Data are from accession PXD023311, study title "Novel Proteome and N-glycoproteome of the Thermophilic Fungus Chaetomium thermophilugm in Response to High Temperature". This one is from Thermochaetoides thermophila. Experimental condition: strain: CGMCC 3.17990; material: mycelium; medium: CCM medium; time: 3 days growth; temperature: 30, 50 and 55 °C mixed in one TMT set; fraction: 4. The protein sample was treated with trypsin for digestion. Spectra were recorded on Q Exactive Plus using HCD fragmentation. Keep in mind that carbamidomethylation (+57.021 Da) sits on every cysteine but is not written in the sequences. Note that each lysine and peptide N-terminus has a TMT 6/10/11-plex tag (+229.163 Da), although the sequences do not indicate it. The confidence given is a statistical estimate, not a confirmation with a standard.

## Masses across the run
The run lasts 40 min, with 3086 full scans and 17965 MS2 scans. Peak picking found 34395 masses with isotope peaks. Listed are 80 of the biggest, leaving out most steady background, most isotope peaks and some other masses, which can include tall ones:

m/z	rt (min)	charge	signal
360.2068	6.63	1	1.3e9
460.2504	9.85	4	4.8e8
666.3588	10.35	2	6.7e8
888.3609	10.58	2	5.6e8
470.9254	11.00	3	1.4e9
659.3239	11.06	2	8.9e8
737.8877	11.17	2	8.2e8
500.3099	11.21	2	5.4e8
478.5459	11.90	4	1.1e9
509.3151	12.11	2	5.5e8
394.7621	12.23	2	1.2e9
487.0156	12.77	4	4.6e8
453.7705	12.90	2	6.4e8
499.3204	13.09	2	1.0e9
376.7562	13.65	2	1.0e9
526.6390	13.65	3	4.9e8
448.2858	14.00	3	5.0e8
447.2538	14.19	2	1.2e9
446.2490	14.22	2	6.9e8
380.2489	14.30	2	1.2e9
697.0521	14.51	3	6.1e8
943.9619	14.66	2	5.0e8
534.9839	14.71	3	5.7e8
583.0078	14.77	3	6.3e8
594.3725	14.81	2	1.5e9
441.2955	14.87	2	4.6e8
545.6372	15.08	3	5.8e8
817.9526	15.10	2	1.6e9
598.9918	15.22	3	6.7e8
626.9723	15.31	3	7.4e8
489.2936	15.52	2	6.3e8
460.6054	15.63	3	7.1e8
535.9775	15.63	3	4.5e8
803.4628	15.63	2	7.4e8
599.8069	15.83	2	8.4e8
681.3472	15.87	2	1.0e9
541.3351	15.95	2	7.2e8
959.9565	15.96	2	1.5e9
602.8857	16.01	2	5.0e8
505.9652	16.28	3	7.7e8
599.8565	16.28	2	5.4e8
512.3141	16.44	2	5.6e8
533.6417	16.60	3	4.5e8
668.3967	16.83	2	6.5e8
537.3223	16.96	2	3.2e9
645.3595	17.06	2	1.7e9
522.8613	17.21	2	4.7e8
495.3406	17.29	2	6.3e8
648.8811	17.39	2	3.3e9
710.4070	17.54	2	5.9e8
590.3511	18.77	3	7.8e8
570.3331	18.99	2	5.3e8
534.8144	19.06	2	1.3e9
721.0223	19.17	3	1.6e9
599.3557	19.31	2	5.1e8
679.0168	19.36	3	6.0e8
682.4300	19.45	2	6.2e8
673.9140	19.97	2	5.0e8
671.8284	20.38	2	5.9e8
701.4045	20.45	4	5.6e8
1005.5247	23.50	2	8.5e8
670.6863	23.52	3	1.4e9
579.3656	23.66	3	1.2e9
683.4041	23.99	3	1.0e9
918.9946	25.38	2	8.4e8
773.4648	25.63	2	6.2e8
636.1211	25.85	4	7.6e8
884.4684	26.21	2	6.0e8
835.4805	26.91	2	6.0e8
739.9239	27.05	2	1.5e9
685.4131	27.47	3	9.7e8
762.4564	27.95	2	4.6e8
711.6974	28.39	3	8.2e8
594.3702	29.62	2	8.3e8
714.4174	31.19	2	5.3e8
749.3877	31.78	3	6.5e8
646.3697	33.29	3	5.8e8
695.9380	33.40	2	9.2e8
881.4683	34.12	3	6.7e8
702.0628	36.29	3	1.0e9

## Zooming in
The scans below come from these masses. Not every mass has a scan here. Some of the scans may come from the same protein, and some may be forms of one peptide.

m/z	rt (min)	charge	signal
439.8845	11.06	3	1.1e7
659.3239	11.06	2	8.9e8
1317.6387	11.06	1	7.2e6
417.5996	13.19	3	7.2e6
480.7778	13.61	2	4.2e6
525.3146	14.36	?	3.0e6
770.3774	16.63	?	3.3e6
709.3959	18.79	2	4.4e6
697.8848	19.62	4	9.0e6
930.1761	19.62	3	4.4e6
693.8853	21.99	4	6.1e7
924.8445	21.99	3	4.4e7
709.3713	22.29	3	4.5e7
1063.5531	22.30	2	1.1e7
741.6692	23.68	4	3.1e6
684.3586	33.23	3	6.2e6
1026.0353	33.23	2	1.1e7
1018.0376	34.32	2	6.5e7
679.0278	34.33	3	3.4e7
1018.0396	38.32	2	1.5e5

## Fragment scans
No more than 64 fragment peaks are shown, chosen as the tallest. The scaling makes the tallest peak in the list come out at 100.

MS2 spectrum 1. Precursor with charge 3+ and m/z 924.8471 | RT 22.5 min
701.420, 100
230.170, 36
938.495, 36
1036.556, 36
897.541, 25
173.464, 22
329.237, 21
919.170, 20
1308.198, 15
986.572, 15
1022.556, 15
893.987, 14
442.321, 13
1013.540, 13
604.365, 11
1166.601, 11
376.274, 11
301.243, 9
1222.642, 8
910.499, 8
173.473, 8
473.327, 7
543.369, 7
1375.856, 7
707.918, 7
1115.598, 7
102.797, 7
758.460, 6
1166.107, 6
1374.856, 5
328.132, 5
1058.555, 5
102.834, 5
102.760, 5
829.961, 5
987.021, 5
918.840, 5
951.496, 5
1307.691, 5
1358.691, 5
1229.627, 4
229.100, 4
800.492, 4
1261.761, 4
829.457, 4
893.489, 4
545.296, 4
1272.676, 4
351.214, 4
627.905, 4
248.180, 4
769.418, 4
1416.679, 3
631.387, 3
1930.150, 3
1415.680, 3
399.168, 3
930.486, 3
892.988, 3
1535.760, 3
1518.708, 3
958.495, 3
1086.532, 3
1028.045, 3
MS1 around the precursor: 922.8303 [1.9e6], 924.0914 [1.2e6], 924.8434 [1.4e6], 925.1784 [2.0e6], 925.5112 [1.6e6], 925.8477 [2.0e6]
Matched peaks: 376.274: y(1), 604.365: y(3), 701.420: y(4), 351.214: y(4)²⁺, 800.492: y(5), 897.541: y(6), 627.905: y(7)²⁺, 707.918: y(8)²⁺, 829.457: y(10)²⁺, 893.987: y(11)²⁺, 951.496: y(12)²⁺, 1058.555: y(14)²⁺, 1166.107: y(16)²⁺, 1222.642: y(17)²⁺, 329.237: b(1), 442.321: b(2), 543.369: b(3), 758.460: b(5), 986.572: b(7), 1115.598: b(8), 1358.691: b(10), 1518.708: b(11), 938.495: b(12)²⁺, 987.021: b(13)²⁺, 1036.556: b(14)²⁺, 1028.045: b(14)-NH3²⁺, 301.243: a(1), 918.840: p-H2O³⁺, 919.170: p-NH3³⁺, 229.100: internal PM, 230.170: intact tag, 829.961: y(10)²⁺+i, 1166.601: y(16)²⁺+i
Ranking:
1) VITNTLDENECKPVPPMK (near certain)
Protein: Succinate dehydrogenase [ubiquinone] flavoprotein subunit, mitochondrial (CTHT_0057970, G0SCP6, Chaetomium thermophilum)

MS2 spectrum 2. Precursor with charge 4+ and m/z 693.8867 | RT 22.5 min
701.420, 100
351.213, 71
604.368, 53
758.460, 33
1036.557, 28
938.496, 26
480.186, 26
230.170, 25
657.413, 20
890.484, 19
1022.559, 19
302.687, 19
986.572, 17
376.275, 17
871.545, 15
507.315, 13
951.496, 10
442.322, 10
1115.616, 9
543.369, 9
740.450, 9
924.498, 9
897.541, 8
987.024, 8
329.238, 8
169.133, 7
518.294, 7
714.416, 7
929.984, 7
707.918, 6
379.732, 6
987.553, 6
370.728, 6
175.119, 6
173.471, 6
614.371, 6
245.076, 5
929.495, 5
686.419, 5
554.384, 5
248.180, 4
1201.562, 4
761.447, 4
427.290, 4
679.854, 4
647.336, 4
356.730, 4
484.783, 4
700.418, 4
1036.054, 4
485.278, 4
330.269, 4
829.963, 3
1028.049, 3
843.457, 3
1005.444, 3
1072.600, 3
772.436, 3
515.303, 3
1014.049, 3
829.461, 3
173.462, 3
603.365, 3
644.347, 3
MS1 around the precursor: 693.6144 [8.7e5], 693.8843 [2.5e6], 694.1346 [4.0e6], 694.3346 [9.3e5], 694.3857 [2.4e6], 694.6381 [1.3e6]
The same neutral mass as scan 1, in a different charge state and at about the same time. Recurring here: scan 1's y(1), y(3), y(4), y(4)²⁺, y(6), y(8)²⁺, y(10)²⁺ and y(12)²⁺.
Matched peaks: 376.275: y(1), 507.315: y(2), 604.368: y(3), 302.687: y(3)²⁺, 701.420: y(4), 351.213: y(4)²⁺, 897.541: y(6), 707.918: y(8)²⁺, 772.436: y(9)²⁺, 829.461: y(10)²⁺, 951.496: y(12)²⁺, 329.238: b(1), 442.322: b(2), 543.369: b(3), 657.413: b(4), 758.460: b(5), 871.545: b(6), 986.572: b(7), 1115.616: b(8), 938.496: b(12)²⁺, 987.024: b(13)²⁺, 1036.557: b(14)²⁺, 740.450: b(5)-H2O, 929.495: b(12)-H2O²⁺, 929.984: b(12)-NH3²⁺, 1028.049: b(14)-NH3²⁺, 245.076: internal DE, 518.294: internal CK, 554.384: internal KPV, 647.336: internal ECK, 714.416: internal CKPV, 230.170: intact tag, 829.963: y(10)²⁺+i
Ranking:
1) VITNTLDENECKPVPPMK (near certain)
Protein: Succinate dehydrogenase [ubiquinone] flavoprotein subunit, mitochondrial (CTHT_0057970, G0SCP6, Chaetomium thermophilum)

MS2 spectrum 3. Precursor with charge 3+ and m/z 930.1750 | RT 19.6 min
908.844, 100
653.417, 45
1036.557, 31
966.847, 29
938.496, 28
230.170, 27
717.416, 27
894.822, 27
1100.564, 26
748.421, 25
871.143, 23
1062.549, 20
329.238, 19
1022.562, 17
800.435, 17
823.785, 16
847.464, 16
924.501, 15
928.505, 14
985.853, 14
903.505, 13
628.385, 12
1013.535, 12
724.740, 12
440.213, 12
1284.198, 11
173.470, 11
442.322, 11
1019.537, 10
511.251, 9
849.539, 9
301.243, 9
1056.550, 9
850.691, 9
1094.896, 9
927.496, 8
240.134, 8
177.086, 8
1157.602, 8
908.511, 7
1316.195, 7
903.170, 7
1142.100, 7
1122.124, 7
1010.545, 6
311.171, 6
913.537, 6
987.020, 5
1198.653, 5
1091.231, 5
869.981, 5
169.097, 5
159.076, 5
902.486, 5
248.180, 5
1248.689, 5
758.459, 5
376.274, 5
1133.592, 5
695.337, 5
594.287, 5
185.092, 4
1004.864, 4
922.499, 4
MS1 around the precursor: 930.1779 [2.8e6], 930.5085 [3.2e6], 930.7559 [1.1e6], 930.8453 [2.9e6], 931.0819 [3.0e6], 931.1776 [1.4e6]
Relative to scan 1, the neutral mass is about 15.98 Da heavier. The peaks in common include scan 1's b(1), b(2), b(5), b(12)²⁺, b(13)²⁺, b(14)²⁺ and y(1). Moved by the same mass: that scan's y(4) to 717.416, y(6) to 913.537.
Matched peaks: 376.274: y(1), 717.416: y(4), 913.537: y(6), 329.238: b(1), 442.322: b(2), 758.459: b(5), 938.496: b(12)²⁺, 987.020: b(13)²⁺, 1036.557: b(14)²⁺, 653.417: y(4)-CH4SO, 849.539: y(6)-CH4SO, 301.243: a(1), 908.844: p-CH4SO³⁺, 924.501: p-NH3³⁺, 230.170: intact tag
Ranking:
1) VITNTLDENECKPVPPM(+15.99)K (very likely)
Protein: Succinate dehydrogenase [ubiquinone] flavoprotein subunit, mitochondrial (CTHT_0057970, G0SCP6, Chaetomium thermophilum)

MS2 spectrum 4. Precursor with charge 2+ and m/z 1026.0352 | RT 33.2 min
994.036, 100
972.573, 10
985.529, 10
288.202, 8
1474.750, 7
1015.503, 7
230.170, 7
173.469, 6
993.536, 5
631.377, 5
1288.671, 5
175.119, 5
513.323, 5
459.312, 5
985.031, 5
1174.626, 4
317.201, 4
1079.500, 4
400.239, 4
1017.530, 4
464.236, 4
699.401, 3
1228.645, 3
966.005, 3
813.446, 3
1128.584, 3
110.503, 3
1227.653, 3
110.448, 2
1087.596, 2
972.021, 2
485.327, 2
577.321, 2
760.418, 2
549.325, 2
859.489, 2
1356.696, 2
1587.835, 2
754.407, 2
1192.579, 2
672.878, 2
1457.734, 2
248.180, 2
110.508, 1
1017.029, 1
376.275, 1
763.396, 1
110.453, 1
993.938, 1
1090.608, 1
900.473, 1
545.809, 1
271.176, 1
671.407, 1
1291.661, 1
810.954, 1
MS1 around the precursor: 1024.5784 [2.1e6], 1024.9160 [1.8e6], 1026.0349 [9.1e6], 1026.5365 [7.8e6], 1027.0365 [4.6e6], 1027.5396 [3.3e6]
Matched peaks: 175.119: y(1), 288.202: y(2), 631.377: y(5), 760.418: y(6), 859.489: y(7), 972.573: y(8), 1087.596: y(9), 1174.626: y(10), 1288.671: y(11), 1474.750: y(12), 1587.835: y(13), 317.201: b(1), 464.236: b(2), 577.321: b(3), 763.396: b(4), 1079.500: b(7), 1192.579: b(8), 1291.661: b(9), 271.176: y(2)-NH3, 1457.734: y(12)-NH3, 400.239: b(2)-CH4SO, 513.323: b(3)-CH4SO, 699.401: b(4)-CH4SO, 813.446: b(5)-CH4SO, 900.473: b(6)-CH4SO, 1015.503: b(7)-CH4SO, 1128.584: b(8)-CH4SO, 1227.653: b(9)-CH4SO, 1356.696: b(10)-CH4SO, 549.325: a(3), 994.036: p-CH4SO²⁺, 1017.029: p-H2O²⁺, 1017.530: p-NH3²⁺, 230.170: intact tag
Ranking:
1) SM(+15.99)IWNSDLVETLELR (near certain)
Protein: Succinate dehydrogenase [ubiquinone] flavoprotein subunit, mitochondrial (CTHT_0057970, G0SCP6, Chaetomium thermophilum)

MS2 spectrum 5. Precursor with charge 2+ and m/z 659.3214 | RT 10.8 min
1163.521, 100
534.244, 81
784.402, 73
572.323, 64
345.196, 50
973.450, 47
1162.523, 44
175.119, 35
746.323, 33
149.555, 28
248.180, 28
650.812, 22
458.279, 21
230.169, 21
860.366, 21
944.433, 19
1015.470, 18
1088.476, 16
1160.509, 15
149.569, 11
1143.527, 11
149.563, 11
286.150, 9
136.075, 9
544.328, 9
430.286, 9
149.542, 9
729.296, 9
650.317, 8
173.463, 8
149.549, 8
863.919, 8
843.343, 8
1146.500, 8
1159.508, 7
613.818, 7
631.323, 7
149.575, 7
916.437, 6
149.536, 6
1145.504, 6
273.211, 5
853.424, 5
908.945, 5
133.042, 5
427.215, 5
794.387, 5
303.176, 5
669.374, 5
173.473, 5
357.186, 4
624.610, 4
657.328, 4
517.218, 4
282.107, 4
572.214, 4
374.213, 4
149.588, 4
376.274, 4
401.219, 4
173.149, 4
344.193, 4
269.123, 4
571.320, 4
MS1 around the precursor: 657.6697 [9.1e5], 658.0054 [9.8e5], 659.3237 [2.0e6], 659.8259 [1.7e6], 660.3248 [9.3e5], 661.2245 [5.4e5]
Matched peaks: 175.119: y(1), 303.176: y(2), 374.213: y(3), 534.244: y(4), 746.323: y(6), 860.366: y(7), 973.450: y(8), 345.196: b(1), 458.279: b(2), 572.323: b(3), 669.374: b(4), 784.402: b(5), 944.433: b(6), 1015.470: b(7), 1143.527: b(8), 286.150: y(2)-NH3, 357.186: y(3)-NH3, 517.218: y(4)-NH3, 729.296: y(6)-NH3, 843.343: y(7)-NH3, 430.286: a(2), 544.328: a(3), 916.437: a(6), 650.317: p-H2O²⁺, 650.812: p-NH3²⁺, 572.214: internal PDCAQ, 133.042: imm. C(cam), 230.169: intact tag
Ranking:
1) DLNPDCAQR (near certain)
Protein: Tyrosinase copper-binding domain-containing protein (CTHT_0018720, G0S2W4, Chaetomium thermophilum)

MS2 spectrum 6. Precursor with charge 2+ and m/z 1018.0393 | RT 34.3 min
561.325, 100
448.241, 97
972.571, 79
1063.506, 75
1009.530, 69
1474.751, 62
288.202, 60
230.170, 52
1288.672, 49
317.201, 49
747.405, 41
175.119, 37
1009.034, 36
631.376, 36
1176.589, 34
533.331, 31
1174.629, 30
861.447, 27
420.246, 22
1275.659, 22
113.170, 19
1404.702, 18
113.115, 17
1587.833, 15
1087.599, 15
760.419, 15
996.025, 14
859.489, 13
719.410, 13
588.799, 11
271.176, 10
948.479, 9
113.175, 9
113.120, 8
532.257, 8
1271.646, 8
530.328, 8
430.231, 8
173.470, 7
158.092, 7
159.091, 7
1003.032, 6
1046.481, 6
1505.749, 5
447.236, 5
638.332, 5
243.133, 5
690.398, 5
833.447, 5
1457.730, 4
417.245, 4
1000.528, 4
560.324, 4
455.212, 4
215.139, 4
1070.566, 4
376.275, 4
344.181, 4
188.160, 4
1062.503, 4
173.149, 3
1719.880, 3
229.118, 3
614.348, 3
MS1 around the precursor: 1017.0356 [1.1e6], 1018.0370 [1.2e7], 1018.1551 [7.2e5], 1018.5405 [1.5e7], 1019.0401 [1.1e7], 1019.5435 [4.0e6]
Relative to scan 4, this peptide measures about 15.99 Da lighter. Recurring here: that scan's y(6), y(7), y(8), y(9), y(10), y(11), y(12) and y(13). Shifted by that mass: that scan's b(2) to 448.241, b(3) to 561.325, b(4) to 747.405, b(7) to 1063.506, b(8) to 1176.589.
Matched peaks: 175.119: y(1), 288.202: y(2), 417.245: y(3), 530.328: y(4), 631.376: y(5), 760.419: y(6), 859.489: y(7), 972.571: y(8), 1087.599: y(9), 1174.629: y(10), 1288.672: y(11), 1474.751: y(12), 1587.833: y(13), 317.201: b(1), 448.241: b(2), 561.325: b(3), 747.405: b(4), 861.447: b(5), 948.479: b(6), 1063.506: b(7), 1176.589: b(8), 1275.659: b(9), 1404.702: b(10), 1505.749: b(11), 158.092: y(1)-NH3, 271.176: y(2)-NH3, 614.348: y(5)-NH3, 1070.566: y(9)-NH3, 1271.646: y(11)-NH3, 1457.730: y(12)-NH3, 430.231: b(2)-H2O, 1046.481: b(7)-NH3, 420.246: a(2), 533.331: a(3), 719.410: a(4), 833.447: a(5), 1009.034: p-H2O²⁺, 1009.530: p-NH3²⁺, 215.139: internal TL, 229.118: internal DL, 243.133: internal LE, 344.181: internal ETL, 159.091: imm. W, 230.170: intact tag
Ranking:
1) SMIWNSDLVETLELR (near certain)
Protein: Succinate dehydrogenase [ubiquinone] flavoprotein subunit, mitochondrial (CTHT_0057970, G0SCP6, Chaetomium thermophilum)

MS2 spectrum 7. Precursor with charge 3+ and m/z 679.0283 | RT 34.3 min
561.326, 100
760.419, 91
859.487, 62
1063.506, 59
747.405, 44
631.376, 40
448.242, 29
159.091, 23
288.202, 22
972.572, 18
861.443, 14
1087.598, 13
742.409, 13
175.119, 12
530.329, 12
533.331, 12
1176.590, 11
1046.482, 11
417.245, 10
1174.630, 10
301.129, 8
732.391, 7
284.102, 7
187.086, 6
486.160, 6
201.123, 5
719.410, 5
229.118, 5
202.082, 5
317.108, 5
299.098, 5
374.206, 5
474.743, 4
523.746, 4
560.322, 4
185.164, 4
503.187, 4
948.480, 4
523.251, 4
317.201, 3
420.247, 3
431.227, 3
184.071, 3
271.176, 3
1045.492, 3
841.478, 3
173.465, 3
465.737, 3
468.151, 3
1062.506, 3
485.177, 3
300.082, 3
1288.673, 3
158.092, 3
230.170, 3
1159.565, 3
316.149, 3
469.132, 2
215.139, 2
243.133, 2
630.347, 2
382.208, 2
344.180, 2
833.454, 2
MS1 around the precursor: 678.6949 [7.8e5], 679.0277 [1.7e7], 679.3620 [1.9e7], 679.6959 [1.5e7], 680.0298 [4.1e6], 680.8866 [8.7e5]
Same neutral mass as scan 6, at another charge and at about the same time. Shared peaks include scan 6's y(4), y(5), y(6), y(7), y(8), y(9), y(10) and y(11).
Matched peaks: 175.119: y(1), 288.202: y(2), 417.245: y(3), 530.329: y(4), 631.376: y(5), 760.419: y(6), 859.487: y(7), 972.572: y(8), 1087.598: y(9), 1174.630: y(10), 1288.673: y(11), 317.201: b(1), 448.242: b(2), 561.326: b(3), 747.405: b(4), 861.443: b(5), 948.480: b(6), 1063.506: b(7), 1176.590: b(8), 158.092: y(1)-NH3, 271.176: y(2)-NH3, 742.409: y(6)-H2O, 841.478: y(7)-H2O, 1045.492: b(7)-H2O, 1046.482: b(7)-NH3, 1159.565: b(8)-NH3, 420.247: a(2), 533.331: a(3), 719.410: a(4), 833.454: a(5), 184.071: internal NS-H2O, 201.123: internal DL-CO, 202.082: internal NS, 215.139: internal TL, 229.118: internal DL, 243.133: internal LE, 299.098: internal NSD-H2O, 301.129: internal WN, 316.149: internal SDL, 317.108: internal NSD, 344.180: internal ETL, 503.187: internal WNSD, 159.091: imm. W, 230.170: intact tag
Ranking:
1) SMIWNSDLVETLELR (near certain)
Protein: Succinate dehydrogenase [ubiquinone] flavoprotein subunit, mitochondrial (CTHT_0057970, G0SCP6, Chaetomium thermophilum)

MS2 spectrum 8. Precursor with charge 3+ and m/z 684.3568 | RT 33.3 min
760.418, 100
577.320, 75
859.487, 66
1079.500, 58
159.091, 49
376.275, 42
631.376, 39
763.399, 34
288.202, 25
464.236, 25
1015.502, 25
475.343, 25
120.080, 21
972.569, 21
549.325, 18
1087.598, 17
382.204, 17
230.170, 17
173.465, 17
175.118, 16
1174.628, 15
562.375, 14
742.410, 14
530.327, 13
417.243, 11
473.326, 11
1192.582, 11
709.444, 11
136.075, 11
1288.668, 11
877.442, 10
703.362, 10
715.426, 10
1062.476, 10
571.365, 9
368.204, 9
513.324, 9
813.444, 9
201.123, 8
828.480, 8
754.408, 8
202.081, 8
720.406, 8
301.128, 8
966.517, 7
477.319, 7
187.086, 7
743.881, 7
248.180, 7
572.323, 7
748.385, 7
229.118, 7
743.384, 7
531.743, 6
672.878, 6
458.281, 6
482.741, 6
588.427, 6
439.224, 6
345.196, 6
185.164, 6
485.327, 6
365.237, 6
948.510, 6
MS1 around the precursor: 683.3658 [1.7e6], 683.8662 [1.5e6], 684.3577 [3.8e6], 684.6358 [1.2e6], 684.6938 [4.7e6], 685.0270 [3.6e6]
Same neutral mass as scan 4, in a different charge state and at about the same time. Recurring here: that scan's y(2), y(5), y(6), y(7), y(8), y(9), y(10) and y(11).
Matched peaks: 175.118: y(1), 288.202: y(2), 417.243: y(3), 530.327: y(4), 631.376: y(5), 760.418: y(6), 859.487: y(7), 972.569: y(8), 1087.598: y(9), 1174.628: y(10), 1288.668: y(11), 464.236: b(2), 577.320: b(3), 763.399: b(4), 877.442: b(5), 1079.500: b(7), 1192.582: b(8), 742.410: y(6)-H2O, 743.384: y(6)-NH3, 513.324: b(3)-CH4SO, 813.444: b(5)-CH4SO, 1015.502: b(7)-CH4SO, 1062.476: b(7)-NH3, 549.325: a(3), 201.123: internal DL-CO, 202.081: internal NS, 229.118: internal DL, 301.128: internal WN, 159.091: imm. W, 230.170: intact tag
Ranking:
1) SM(+15.99)IWNSDLVETLELR (near certain)
Protein: Succinate dehydrogenase [ubiquinone] flavoprotein subunit, mitochondrial (CTHT_0057970, G0SCP6, Chaetomium thermophilum)

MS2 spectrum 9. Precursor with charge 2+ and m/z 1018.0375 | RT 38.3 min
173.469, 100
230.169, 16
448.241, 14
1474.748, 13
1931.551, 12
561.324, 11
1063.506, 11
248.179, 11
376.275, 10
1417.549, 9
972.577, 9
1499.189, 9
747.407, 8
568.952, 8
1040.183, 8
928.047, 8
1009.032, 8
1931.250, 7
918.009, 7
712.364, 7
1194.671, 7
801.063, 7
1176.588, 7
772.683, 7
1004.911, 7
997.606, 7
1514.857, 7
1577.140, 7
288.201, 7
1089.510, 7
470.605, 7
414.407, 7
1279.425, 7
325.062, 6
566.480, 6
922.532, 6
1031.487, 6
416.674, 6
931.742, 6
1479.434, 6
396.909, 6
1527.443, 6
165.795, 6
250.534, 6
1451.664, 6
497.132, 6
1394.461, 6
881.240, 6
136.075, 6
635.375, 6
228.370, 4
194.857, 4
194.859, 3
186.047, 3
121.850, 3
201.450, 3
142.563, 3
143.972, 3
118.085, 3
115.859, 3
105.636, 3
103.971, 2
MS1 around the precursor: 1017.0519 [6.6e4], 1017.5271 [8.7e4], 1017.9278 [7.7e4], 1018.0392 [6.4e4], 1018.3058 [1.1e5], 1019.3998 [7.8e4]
Same neutral mass as scan 7, at another charge, but 4 min later. The peaks in common include scan 7's b(2), b(3), b(4), b(7), b(8), y(2) and y(8).
Matched peaks: 288.201: y(2), 972.577: y(8), 1474.748: y(12), 448.241: b(2), 561.324: b(3), 747.407: b(4), 1063.506: b(7), 1176.588: b(8), 1009.032: p-H2O²⁺, 230.169: intact tag
Ranking:
1) SMIWNSDLVETLELR (very likely)
Protein: Succinate dehydrogenase [ubiquinone] flavoprotein subunit, mitochondrial (CTHT_0057970, G0SCP6, Chaetomium thermophilum)

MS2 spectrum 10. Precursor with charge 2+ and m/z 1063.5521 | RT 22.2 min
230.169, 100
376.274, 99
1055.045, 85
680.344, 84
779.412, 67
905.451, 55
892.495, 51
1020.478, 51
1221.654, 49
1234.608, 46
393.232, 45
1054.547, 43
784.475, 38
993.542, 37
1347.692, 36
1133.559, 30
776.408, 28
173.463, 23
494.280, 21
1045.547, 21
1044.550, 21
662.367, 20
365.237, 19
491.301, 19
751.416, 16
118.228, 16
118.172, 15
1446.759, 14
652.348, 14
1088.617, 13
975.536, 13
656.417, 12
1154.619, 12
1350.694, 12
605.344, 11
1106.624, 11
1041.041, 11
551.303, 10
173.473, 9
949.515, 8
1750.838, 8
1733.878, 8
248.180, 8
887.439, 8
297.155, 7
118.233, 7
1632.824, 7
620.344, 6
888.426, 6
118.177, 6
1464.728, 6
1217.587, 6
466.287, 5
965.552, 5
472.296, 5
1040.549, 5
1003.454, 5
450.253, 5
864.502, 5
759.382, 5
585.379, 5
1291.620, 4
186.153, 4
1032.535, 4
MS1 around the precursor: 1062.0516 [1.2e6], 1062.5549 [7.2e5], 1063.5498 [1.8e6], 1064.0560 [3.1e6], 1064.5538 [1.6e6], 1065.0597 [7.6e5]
Matched peaks: 376.274: y(1), 491.301: y(2), 605.344: y(3), 662.367: y(4), 776.408: y(5), 905.451: y(6), 1020.478: y(7), 1133.559: y(8), 1234.608: y(9), 1347.692: y(10), 1446.759: y(11), 1632.824: y(13), 1733.878: y(14), 393.232: b(1), 494.280: b(2), 551.303: b(3), 680.344: b(4), 779.412: b(5), 892.495: b(6), 993.542: b(7), 1106.624: b(8), 1221.654: b(9), 1350.694: b(10), 1464.728: b(11), 1750.838: b(14), 759.382: y(5)-NH3, 887.439: y(6)-H2O, 888.426: y(6)-NH3, 1003.454: y(7)-NH3, 1217.587: y(9)-NH3, 975.536: b(7)-H2O, 1088.617: b(8)-H2O, 365.237: a(1), 466.287: a(2), 652.348: a(4), 751.416: a(5), 864.502: a(6), 965.552: a(7), 1054.547: p-H2O²⁺, 1055.045: p-NH3²⁺, 230.169: intact tag
Ranking:
1) YTGEVLTIDENGNDK (near certain)
Protein: Succinate dehydrogenase [ubiquinone] flavoprotein subunit, mitochondrial (CTHT_0057970, G0SCP6, Chaetomium thermophilum)

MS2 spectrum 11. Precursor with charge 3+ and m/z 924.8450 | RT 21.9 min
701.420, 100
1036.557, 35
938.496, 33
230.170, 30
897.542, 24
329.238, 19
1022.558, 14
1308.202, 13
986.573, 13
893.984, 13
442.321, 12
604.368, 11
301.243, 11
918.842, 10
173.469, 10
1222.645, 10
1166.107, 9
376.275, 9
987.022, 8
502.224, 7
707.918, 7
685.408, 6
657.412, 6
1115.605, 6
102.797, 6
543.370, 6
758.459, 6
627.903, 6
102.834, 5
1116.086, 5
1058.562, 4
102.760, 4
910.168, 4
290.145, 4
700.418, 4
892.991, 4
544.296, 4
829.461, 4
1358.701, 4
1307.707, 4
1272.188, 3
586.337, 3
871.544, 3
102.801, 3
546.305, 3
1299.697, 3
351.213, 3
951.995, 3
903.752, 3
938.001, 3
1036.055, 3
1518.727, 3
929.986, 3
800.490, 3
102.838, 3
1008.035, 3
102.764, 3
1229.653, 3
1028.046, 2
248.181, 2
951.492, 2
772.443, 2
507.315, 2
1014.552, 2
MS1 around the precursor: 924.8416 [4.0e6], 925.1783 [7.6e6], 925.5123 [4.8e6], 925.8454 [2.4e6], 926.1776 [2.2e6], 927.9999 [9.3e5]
The same neutral mass as scan 2, at another charge. The peaks in common include scan 2's y(3), y(4), y(4)²⁺, y(6), y(8)²⁺, y(9)²⁺, y(10)²⁺ and y(12)²⁺.
Matched peaks: 376.275: y(1), 507.315: y(2), 604.368: y(3), 701.420: y(4), 351.213: y(4)²⁺, 800.490: y(5), 897.542: y(6), 627.903: y(7)²⁺, 707.918: y(8)²⁺, 772.443: y(9)²⁺, 829.461: y(10)²⁺, 893.984: y(11)²⁺, 951.492: y(12)²⁺, 1008.035: y(13)²⁺, 1058.562: y(14)²⁺, 1166.107: y(16)²⁺, 1222.645: y(17)²⁺, 329.238: b(1), 442.321: b(2), 543.370: b(3), 657.412: b(4), 758.459: b(5), 871.544: b(6), 986.573: b(7), 1115.605: b(8), 1229.653: b(9), 1358.701: b(10), 1518.727: b(11), 938.496: b(12)²⁺, 987.022: b(13)²⁺, 1036.557: b(14)²⁺, 929.986: b(12)-NH3²⁺, 1028.046: b(14)-NH3²⁺, 301.243: a(1), 918.842: p-H2O³⁺, 230.170: intact tag, 951.995: y(12)²⁺+i
Ranking:
1) VITNTLDENECKPVPPMK (near certain)
Protein: Succinate dehydrogenase [ubiquinone] flavoprotein subunit, mitochondrial (CTHT_0057970, G0SCP6, Chaetomium thermophilum)

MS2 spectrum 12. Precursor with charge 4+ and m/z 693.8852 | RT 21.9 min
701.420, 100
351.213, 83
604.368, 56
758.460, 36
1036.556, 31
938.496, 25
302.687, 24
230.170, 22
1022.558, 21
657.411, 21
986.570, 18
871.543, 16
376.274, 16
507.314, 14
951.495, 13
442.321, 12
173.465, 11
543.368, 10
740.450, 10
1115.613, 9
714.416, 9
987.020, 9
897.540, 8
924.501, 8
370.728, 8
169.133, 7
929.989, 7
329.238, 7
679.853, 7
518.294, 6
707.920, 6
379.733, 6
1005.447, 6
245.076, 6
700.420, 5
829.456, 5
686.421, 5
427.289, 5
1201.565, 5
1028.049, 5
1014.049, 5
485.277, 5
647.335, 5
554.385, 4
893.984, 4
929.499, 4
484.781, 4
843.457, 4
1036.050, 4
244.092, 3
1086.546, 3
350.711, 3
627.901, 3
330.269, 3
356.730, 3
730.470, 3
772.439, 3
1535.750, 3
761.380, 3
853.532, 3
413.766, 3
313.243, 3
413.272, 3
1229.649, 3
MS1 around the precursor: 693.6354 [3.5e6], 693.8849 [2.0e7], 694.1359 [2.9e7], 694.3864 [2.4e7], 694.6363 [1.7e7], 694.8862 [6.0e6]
The same neutral mass as scan 11, at another charge and at about the same time. Shared peaks include that scan's y(4)²⁺, y(6), y(7)²⁺, y(8)²⁺, y(9)²⁺, y(10)²⁺, y(11)²⁺ and y(12)²⁺.
Matched peaks: 376.274: y(1), 507.314: y(2), 604.368: y(3), 302.687: y(3)²⁺, 701.420: y(4), 351.213: y(4)²⁺, 897.540: y(6), 627.901: y(7)²⁺, 707.920: y(8)²⁺, 772.439: y(9)²⁺, 829.456: y(10)²⁺, 893.984: y(11)²⁺, 951.495: y(12)²⁺, 329.238: b(1), 442.321: b(2), 543.368: b(3), 657.411: b(4), 758.460: b(5), 871.543: b(6), 986.570: b(7), 1115.613: b(8), 1229.649: b(9), 938.496: b(12)²⁺, 987.020: b(13)²⁺, 1036.556: b(14)²⁺, 740.450: b(5)-H2O, 853.532: b(6)-H2O, 929.989: b(12)-NH3²⁺, 1028.049: b(14)-NH3²⁺, 244.092: internal EN, 245.076: internal DE, 518.294: internal CK, 554.385: internal KPV, 647.335: internal ECK, 714.416: internal CKPV, 761.380: internal NECK, 230.170: intact tag
Ranking:
1) VITNTLDENECKPVPPMK (near certain)
Protein: Succinate dehydrogenase [ubiquinone] flavoprotein subunit, mitochondrial (CTHT_0057970, G0SCP6, Chaetomium thermophilum)

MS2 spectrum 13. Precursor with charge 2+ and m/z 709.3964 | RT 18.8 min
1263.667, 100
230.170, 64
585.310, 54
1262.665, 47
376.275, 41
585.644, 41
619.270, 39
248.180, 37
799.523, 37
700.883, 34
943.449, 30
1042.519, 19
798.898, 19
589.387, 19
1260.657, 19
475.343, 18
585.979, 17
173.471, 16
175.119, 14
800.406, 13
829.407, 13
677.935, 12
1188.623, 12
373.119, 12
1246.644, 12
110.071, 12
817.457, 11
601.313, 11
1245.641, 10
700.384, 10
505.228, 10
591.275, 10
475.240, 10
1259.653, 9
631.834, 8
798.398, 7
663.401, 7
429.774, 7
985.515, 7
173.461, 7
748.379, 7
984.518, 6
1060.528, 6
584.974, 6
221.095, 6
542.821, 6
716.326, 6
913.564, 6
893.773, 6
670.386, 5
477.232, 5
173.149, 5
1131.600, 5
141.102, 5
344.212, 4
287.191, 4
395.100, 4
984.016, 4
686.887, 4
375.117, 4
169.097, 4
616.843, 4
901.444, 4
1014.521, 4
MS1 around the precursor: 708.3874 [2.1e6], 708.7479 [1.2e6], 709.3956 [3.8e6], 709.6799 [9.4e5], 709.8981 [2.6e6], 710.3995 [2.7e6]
Matched peaks: 376.275: y(1), 475.343: y(2), 589.387: y(3), 799.523: y(5), 1131.600: y(8), 287.191: b(1), 344.212: b(2), 619.270: b(4), 716.326: b(5), 829.407: b(6), 943.449: b(7), 1042.519: b(8), 591.275: a(4), 1014.521: a(8), 700.384: p-H2O²⁺, 700.883: p-NH3²⁺, 373.119: internal CN(+0.98)P, 230.170: intact tag
Ranking:
1) GGCN(+0.98)PLNVK (very likely)
Protein: Tyrosinase copper-binding domain-containing protein (CTHT_0018720, G0S2W4, Chaetomium thermophilum)

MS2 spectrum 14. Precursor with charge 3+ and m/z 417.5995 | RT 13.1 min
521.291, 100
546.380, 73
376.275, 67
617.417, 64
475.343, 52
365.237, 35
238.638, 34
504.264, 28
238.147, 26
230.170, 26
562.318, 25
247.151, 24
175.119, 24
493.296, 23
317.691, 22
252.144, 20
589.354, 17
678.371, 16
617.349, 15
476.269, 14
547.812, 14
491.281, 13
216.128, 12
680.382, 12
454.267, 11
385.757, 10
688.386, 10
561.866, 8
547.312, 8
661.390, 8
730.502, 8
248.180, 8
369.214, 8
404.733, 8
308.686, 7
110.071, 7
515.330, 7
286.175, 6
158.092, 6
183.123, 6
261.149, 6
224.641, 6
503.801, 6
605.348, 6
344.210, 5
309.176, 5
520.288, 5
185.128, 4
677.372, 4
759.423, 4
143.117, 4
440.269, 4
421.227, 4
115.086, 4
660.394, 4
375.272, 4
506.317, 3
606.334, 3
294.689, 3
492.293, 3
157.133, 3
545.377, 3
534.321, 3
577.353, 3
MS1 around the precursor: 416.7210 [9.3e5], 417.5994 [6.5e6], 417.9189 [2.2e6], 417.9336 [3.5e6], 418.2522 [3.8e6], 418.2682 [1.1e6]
Matched peaks: 376.275: y(1), 475.343: y(2), 546.380: y(3), 617.417: y(4), 730.502: y(5), 521.291: b(2), 504.264: b(2)-NH3, 617.349: b(3)-NH3, 688.386: b(4)-NH3, 759.423: b(5)-NH3, 493.296: a(2), 157.133: internal IA-CO, 185.128: internal IA, 230.170: intact tag
Ranking:
1) QYIAAVK (near certain)
Protein: Tyrosinase copper-binding domain-containing protein (CTHT_0018720, G0S2W4, Chaetomium thermophilum)

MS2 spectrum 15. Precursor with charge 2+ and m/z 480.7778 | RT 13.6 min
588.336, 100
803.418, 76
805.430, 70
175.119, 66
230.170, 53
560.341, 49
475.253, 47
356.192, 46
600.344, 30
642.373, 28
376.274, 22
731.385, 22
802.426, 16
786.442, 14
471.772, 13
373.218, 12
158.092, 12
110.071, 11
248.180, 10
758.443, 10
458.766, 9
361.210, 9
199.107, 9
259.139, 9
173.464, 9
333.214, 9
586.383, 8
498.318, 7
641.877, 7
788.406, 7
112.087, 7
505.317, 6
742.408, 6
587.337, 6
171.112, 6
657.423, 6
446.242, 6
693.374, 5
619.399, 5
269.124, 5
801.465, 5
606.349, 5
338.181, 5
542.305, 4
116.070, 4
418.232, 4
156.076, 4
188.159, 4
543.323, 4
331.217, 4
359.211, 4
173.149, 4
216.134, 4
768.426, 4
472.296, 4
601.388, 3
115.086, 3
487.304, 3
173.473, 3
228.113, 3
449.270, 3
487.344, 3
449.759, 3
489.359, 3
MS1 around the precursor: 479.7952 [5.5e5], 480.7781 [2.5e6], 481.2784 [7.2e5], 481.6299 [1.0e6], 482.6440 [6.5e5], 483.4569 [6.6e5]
Matched peaks: 175.119: y(1), 373.218: y(3), 543.323: y(5), 600.344: y(6), 361.210: b(1), 418.232: b(2), 475.253: b(3), 588.336: b(4), 786.442: b(6), 158.092: y(1)-NH3, 259.139: y(2)-NH3, 356.192: y(3)-NH3, 768.426: b(6)-H2O, 333.214: a(1), 560.341: a(4), 758.443: a(6), 471.772: p-H2O²⁺, 171.112: internal GI, 199.107: internal PT, 112.087: imm. R-NH3, 230.170: intact tag
Ranking:
1) MGGIPTR (very likely)
Protein: Succinate dehydrogenase [ubiquinone] flavoprotein subunit, mitochondrial (CTHT_0057970, G0SCP6, Chaetomium thermophilum)

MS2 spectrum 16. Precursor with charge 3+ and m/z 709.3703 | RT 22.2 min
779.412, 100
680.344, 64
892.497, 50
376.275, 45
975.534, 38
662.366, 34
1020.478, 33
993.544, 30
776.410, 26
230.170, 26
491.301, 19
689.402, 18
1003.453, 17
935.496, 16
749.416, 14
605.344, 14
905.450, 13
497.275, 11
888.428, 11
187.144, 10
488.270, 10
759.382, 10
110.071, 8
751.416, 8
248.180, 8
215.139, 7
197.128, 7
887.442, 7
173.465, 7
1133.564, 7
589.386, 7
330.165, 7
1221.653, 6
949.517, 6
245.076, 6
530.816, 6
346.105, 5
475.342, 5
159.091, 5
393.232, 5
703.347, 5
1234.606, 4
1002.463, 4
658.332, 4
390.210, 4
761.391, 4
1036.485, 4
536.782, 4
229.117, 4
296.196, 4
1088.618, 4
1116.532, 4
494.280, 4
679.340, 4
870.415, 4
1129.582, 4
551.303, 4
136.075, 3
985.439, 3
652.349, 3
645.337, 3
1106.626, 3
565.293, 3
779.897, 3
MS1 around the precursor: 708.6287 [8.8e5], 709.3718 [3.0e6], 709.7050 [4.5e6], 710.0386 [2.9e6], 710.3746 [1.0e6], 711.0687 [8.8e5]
Same neutral mass as scan 10, in a different charge state and at about the same time. Shared peaks include scan 10's y(2), y(3), y(4), y(5), y(6), y(7), y(8) and y(9).
Matched peaks: 376.275: y(1), 491.301: y(2), 605.344: y(3), 662.366: y(4), 776.410: y(5), 905.450: y(6), 1020.478: y(7), 1133.564: y(8), 1234.606: y(9), 393.232: b(1), 494.280: b(2), 551.303: b(3), 680.344: b(4), 779.412: b(5), 892.497: b(6), 993.544: b(7), 1106.626: b(8), 1221.653: b(9), 645.337: y(4)-NH3, 759.382: y(5)-NH3, 887.442: y(6)-H2O, 888.428: y(6)-NH3, 1002.463: y(7)-H2O, 1003.453: y(7)-NH3, 1116.532: y(8)-NH3, 779.897: y(12)-NH3²⁺, 975.534: b(7)-H2O, 1088.618: b(8)-H2O, 652.349: a(4), 751.416: a(5), 187.144: internal LT-CO, 197.128: internal LT-H2O, 215.139: internal LT, 229.117: internal EV, 245.076: internal DE, 330.165: internal TID, 136.075: imm. Y, 230.170: intact tag
Ranking:
1) YTGEVLTIDENGNDK (near certain)
Protein: Succinate dehydrogenase [ubiquinone] flavoprotein subunit, mitochondrial (CTHT_0057970, G0SCP6, Chaetomium thermophilum)

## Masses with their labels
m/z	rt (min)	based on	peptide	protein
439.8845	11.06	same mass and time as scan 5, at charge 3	DLNPDCAQR	Tyrosinase copper-binding domain-containing protein (G0S2W4)
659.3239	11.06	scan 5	DLNPDCAQR	Tyrosinase copper-binding domain-containing protein (G0S2W4)
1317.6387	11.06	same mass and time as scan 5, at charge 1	DLNPDCAQR	Tyrosinase copper-binding domain-containing protein (G0S2W4)
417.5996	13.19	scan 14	QYIAAVK	Tyrosinase copper-binding domain-containing protein (G0S2W4)
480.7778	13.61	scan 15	MGGIPTR	Succinate dehydrogenase [ubiquinone] flavoprotein subunit, mitochondrial (G0SCP6)
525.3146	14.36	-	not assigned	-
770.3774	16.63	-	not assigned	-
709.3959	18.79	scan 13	GGCN(+0.98)PLNVK	Tyrosinase copper-binding domain-containing protein (G0S2W4)
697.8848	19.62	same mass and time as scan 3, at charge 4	VITNTLDENECKPVPPM(+15.99)K	Succinate dehydrogenase [ubiquinone] flavoprotein subunit, mitochondrial (G0SCP6)
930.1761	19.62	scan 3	VITNTLDENECKPVPPM(+15.99)K	Succinate dehydrogenase [ubiquinone] flavoprotein subunit, mitochondrial (G0SCP6)
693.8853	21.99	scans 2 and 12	VITNTLDENECKPVPPMK	Succinate dehydrogenase [ubiquinone] flavoprotein subunit, mitochondrial (G0SCP6)
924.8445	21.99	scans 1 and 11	VITNTLDENECKPVPPMK	Succinate dehydrogenase [ubiquinone] flavoprotein subunit, mitochondrial (G0SCP6)
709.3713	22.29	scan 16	YTGEVLTIDENGNDK	Succinate dehydrogenase [ubiquinone] flavoprotein subunit, mitochondrial (G0SCP6)
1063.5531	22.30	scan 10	YTGEVLTIDENGNDK	Succinate dehydrogenase [ubiquinone] flavoprotein subunit, mitochondrial (G0SCP6)
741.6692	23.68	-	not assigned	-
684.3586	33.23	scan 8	SM(+15.99)IWNSDLVETLELR	Succinate dehydrogenase [ubiquinone] flavoprotein subunit, mitochondrial (G0SCP6)
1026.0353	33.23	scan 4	SM(+15.99)IWNSDLVETLELR	Succinate dehydrogenase [ubiquinone] flavoprotein subunit, mitochondrial (G0SCP6)
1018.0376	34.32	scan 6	SMIWNSDLVETLELR	Succinate dehydrogenase [ubiquinone] flavoprotein subunit, mitochondrial (G0SCP6)
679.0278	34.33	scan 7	SMIWNSDLVETLELR	Succinate dehydrogenase [ubiquinone] flavoprotein subunit, mitochondrial (G0SCP6)
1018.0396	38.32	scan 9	SMIWNSDLVETLELR	Succinate dehydrogenase [ubiquinone] flavoprotein subunit, mitochondrial (G0SCP6)

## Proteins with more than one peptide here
- Scans 1, 2, 3, 4, 6, 7, 8, 9, 10, 11, 12, 15 and 16: 4 peptides of Succinate dehydrogenase [ubiquinone] flavoprotein subunit, mitochondrial (CTHT_0057970, G0SCP6, Chaetomium thermophilum). These scans cover residues 411-432, 557-571 and 629-646 of its 649 residues.
- Scans 5, 13 and 14: 3 peptides of Tyrosinase copper-binding domain-containing protein (CTHT_0018720, G0S2W4, Chaetomium thermophilum). These scans cover residues 53-61, 76-82 and 238-246 of its 382 residues.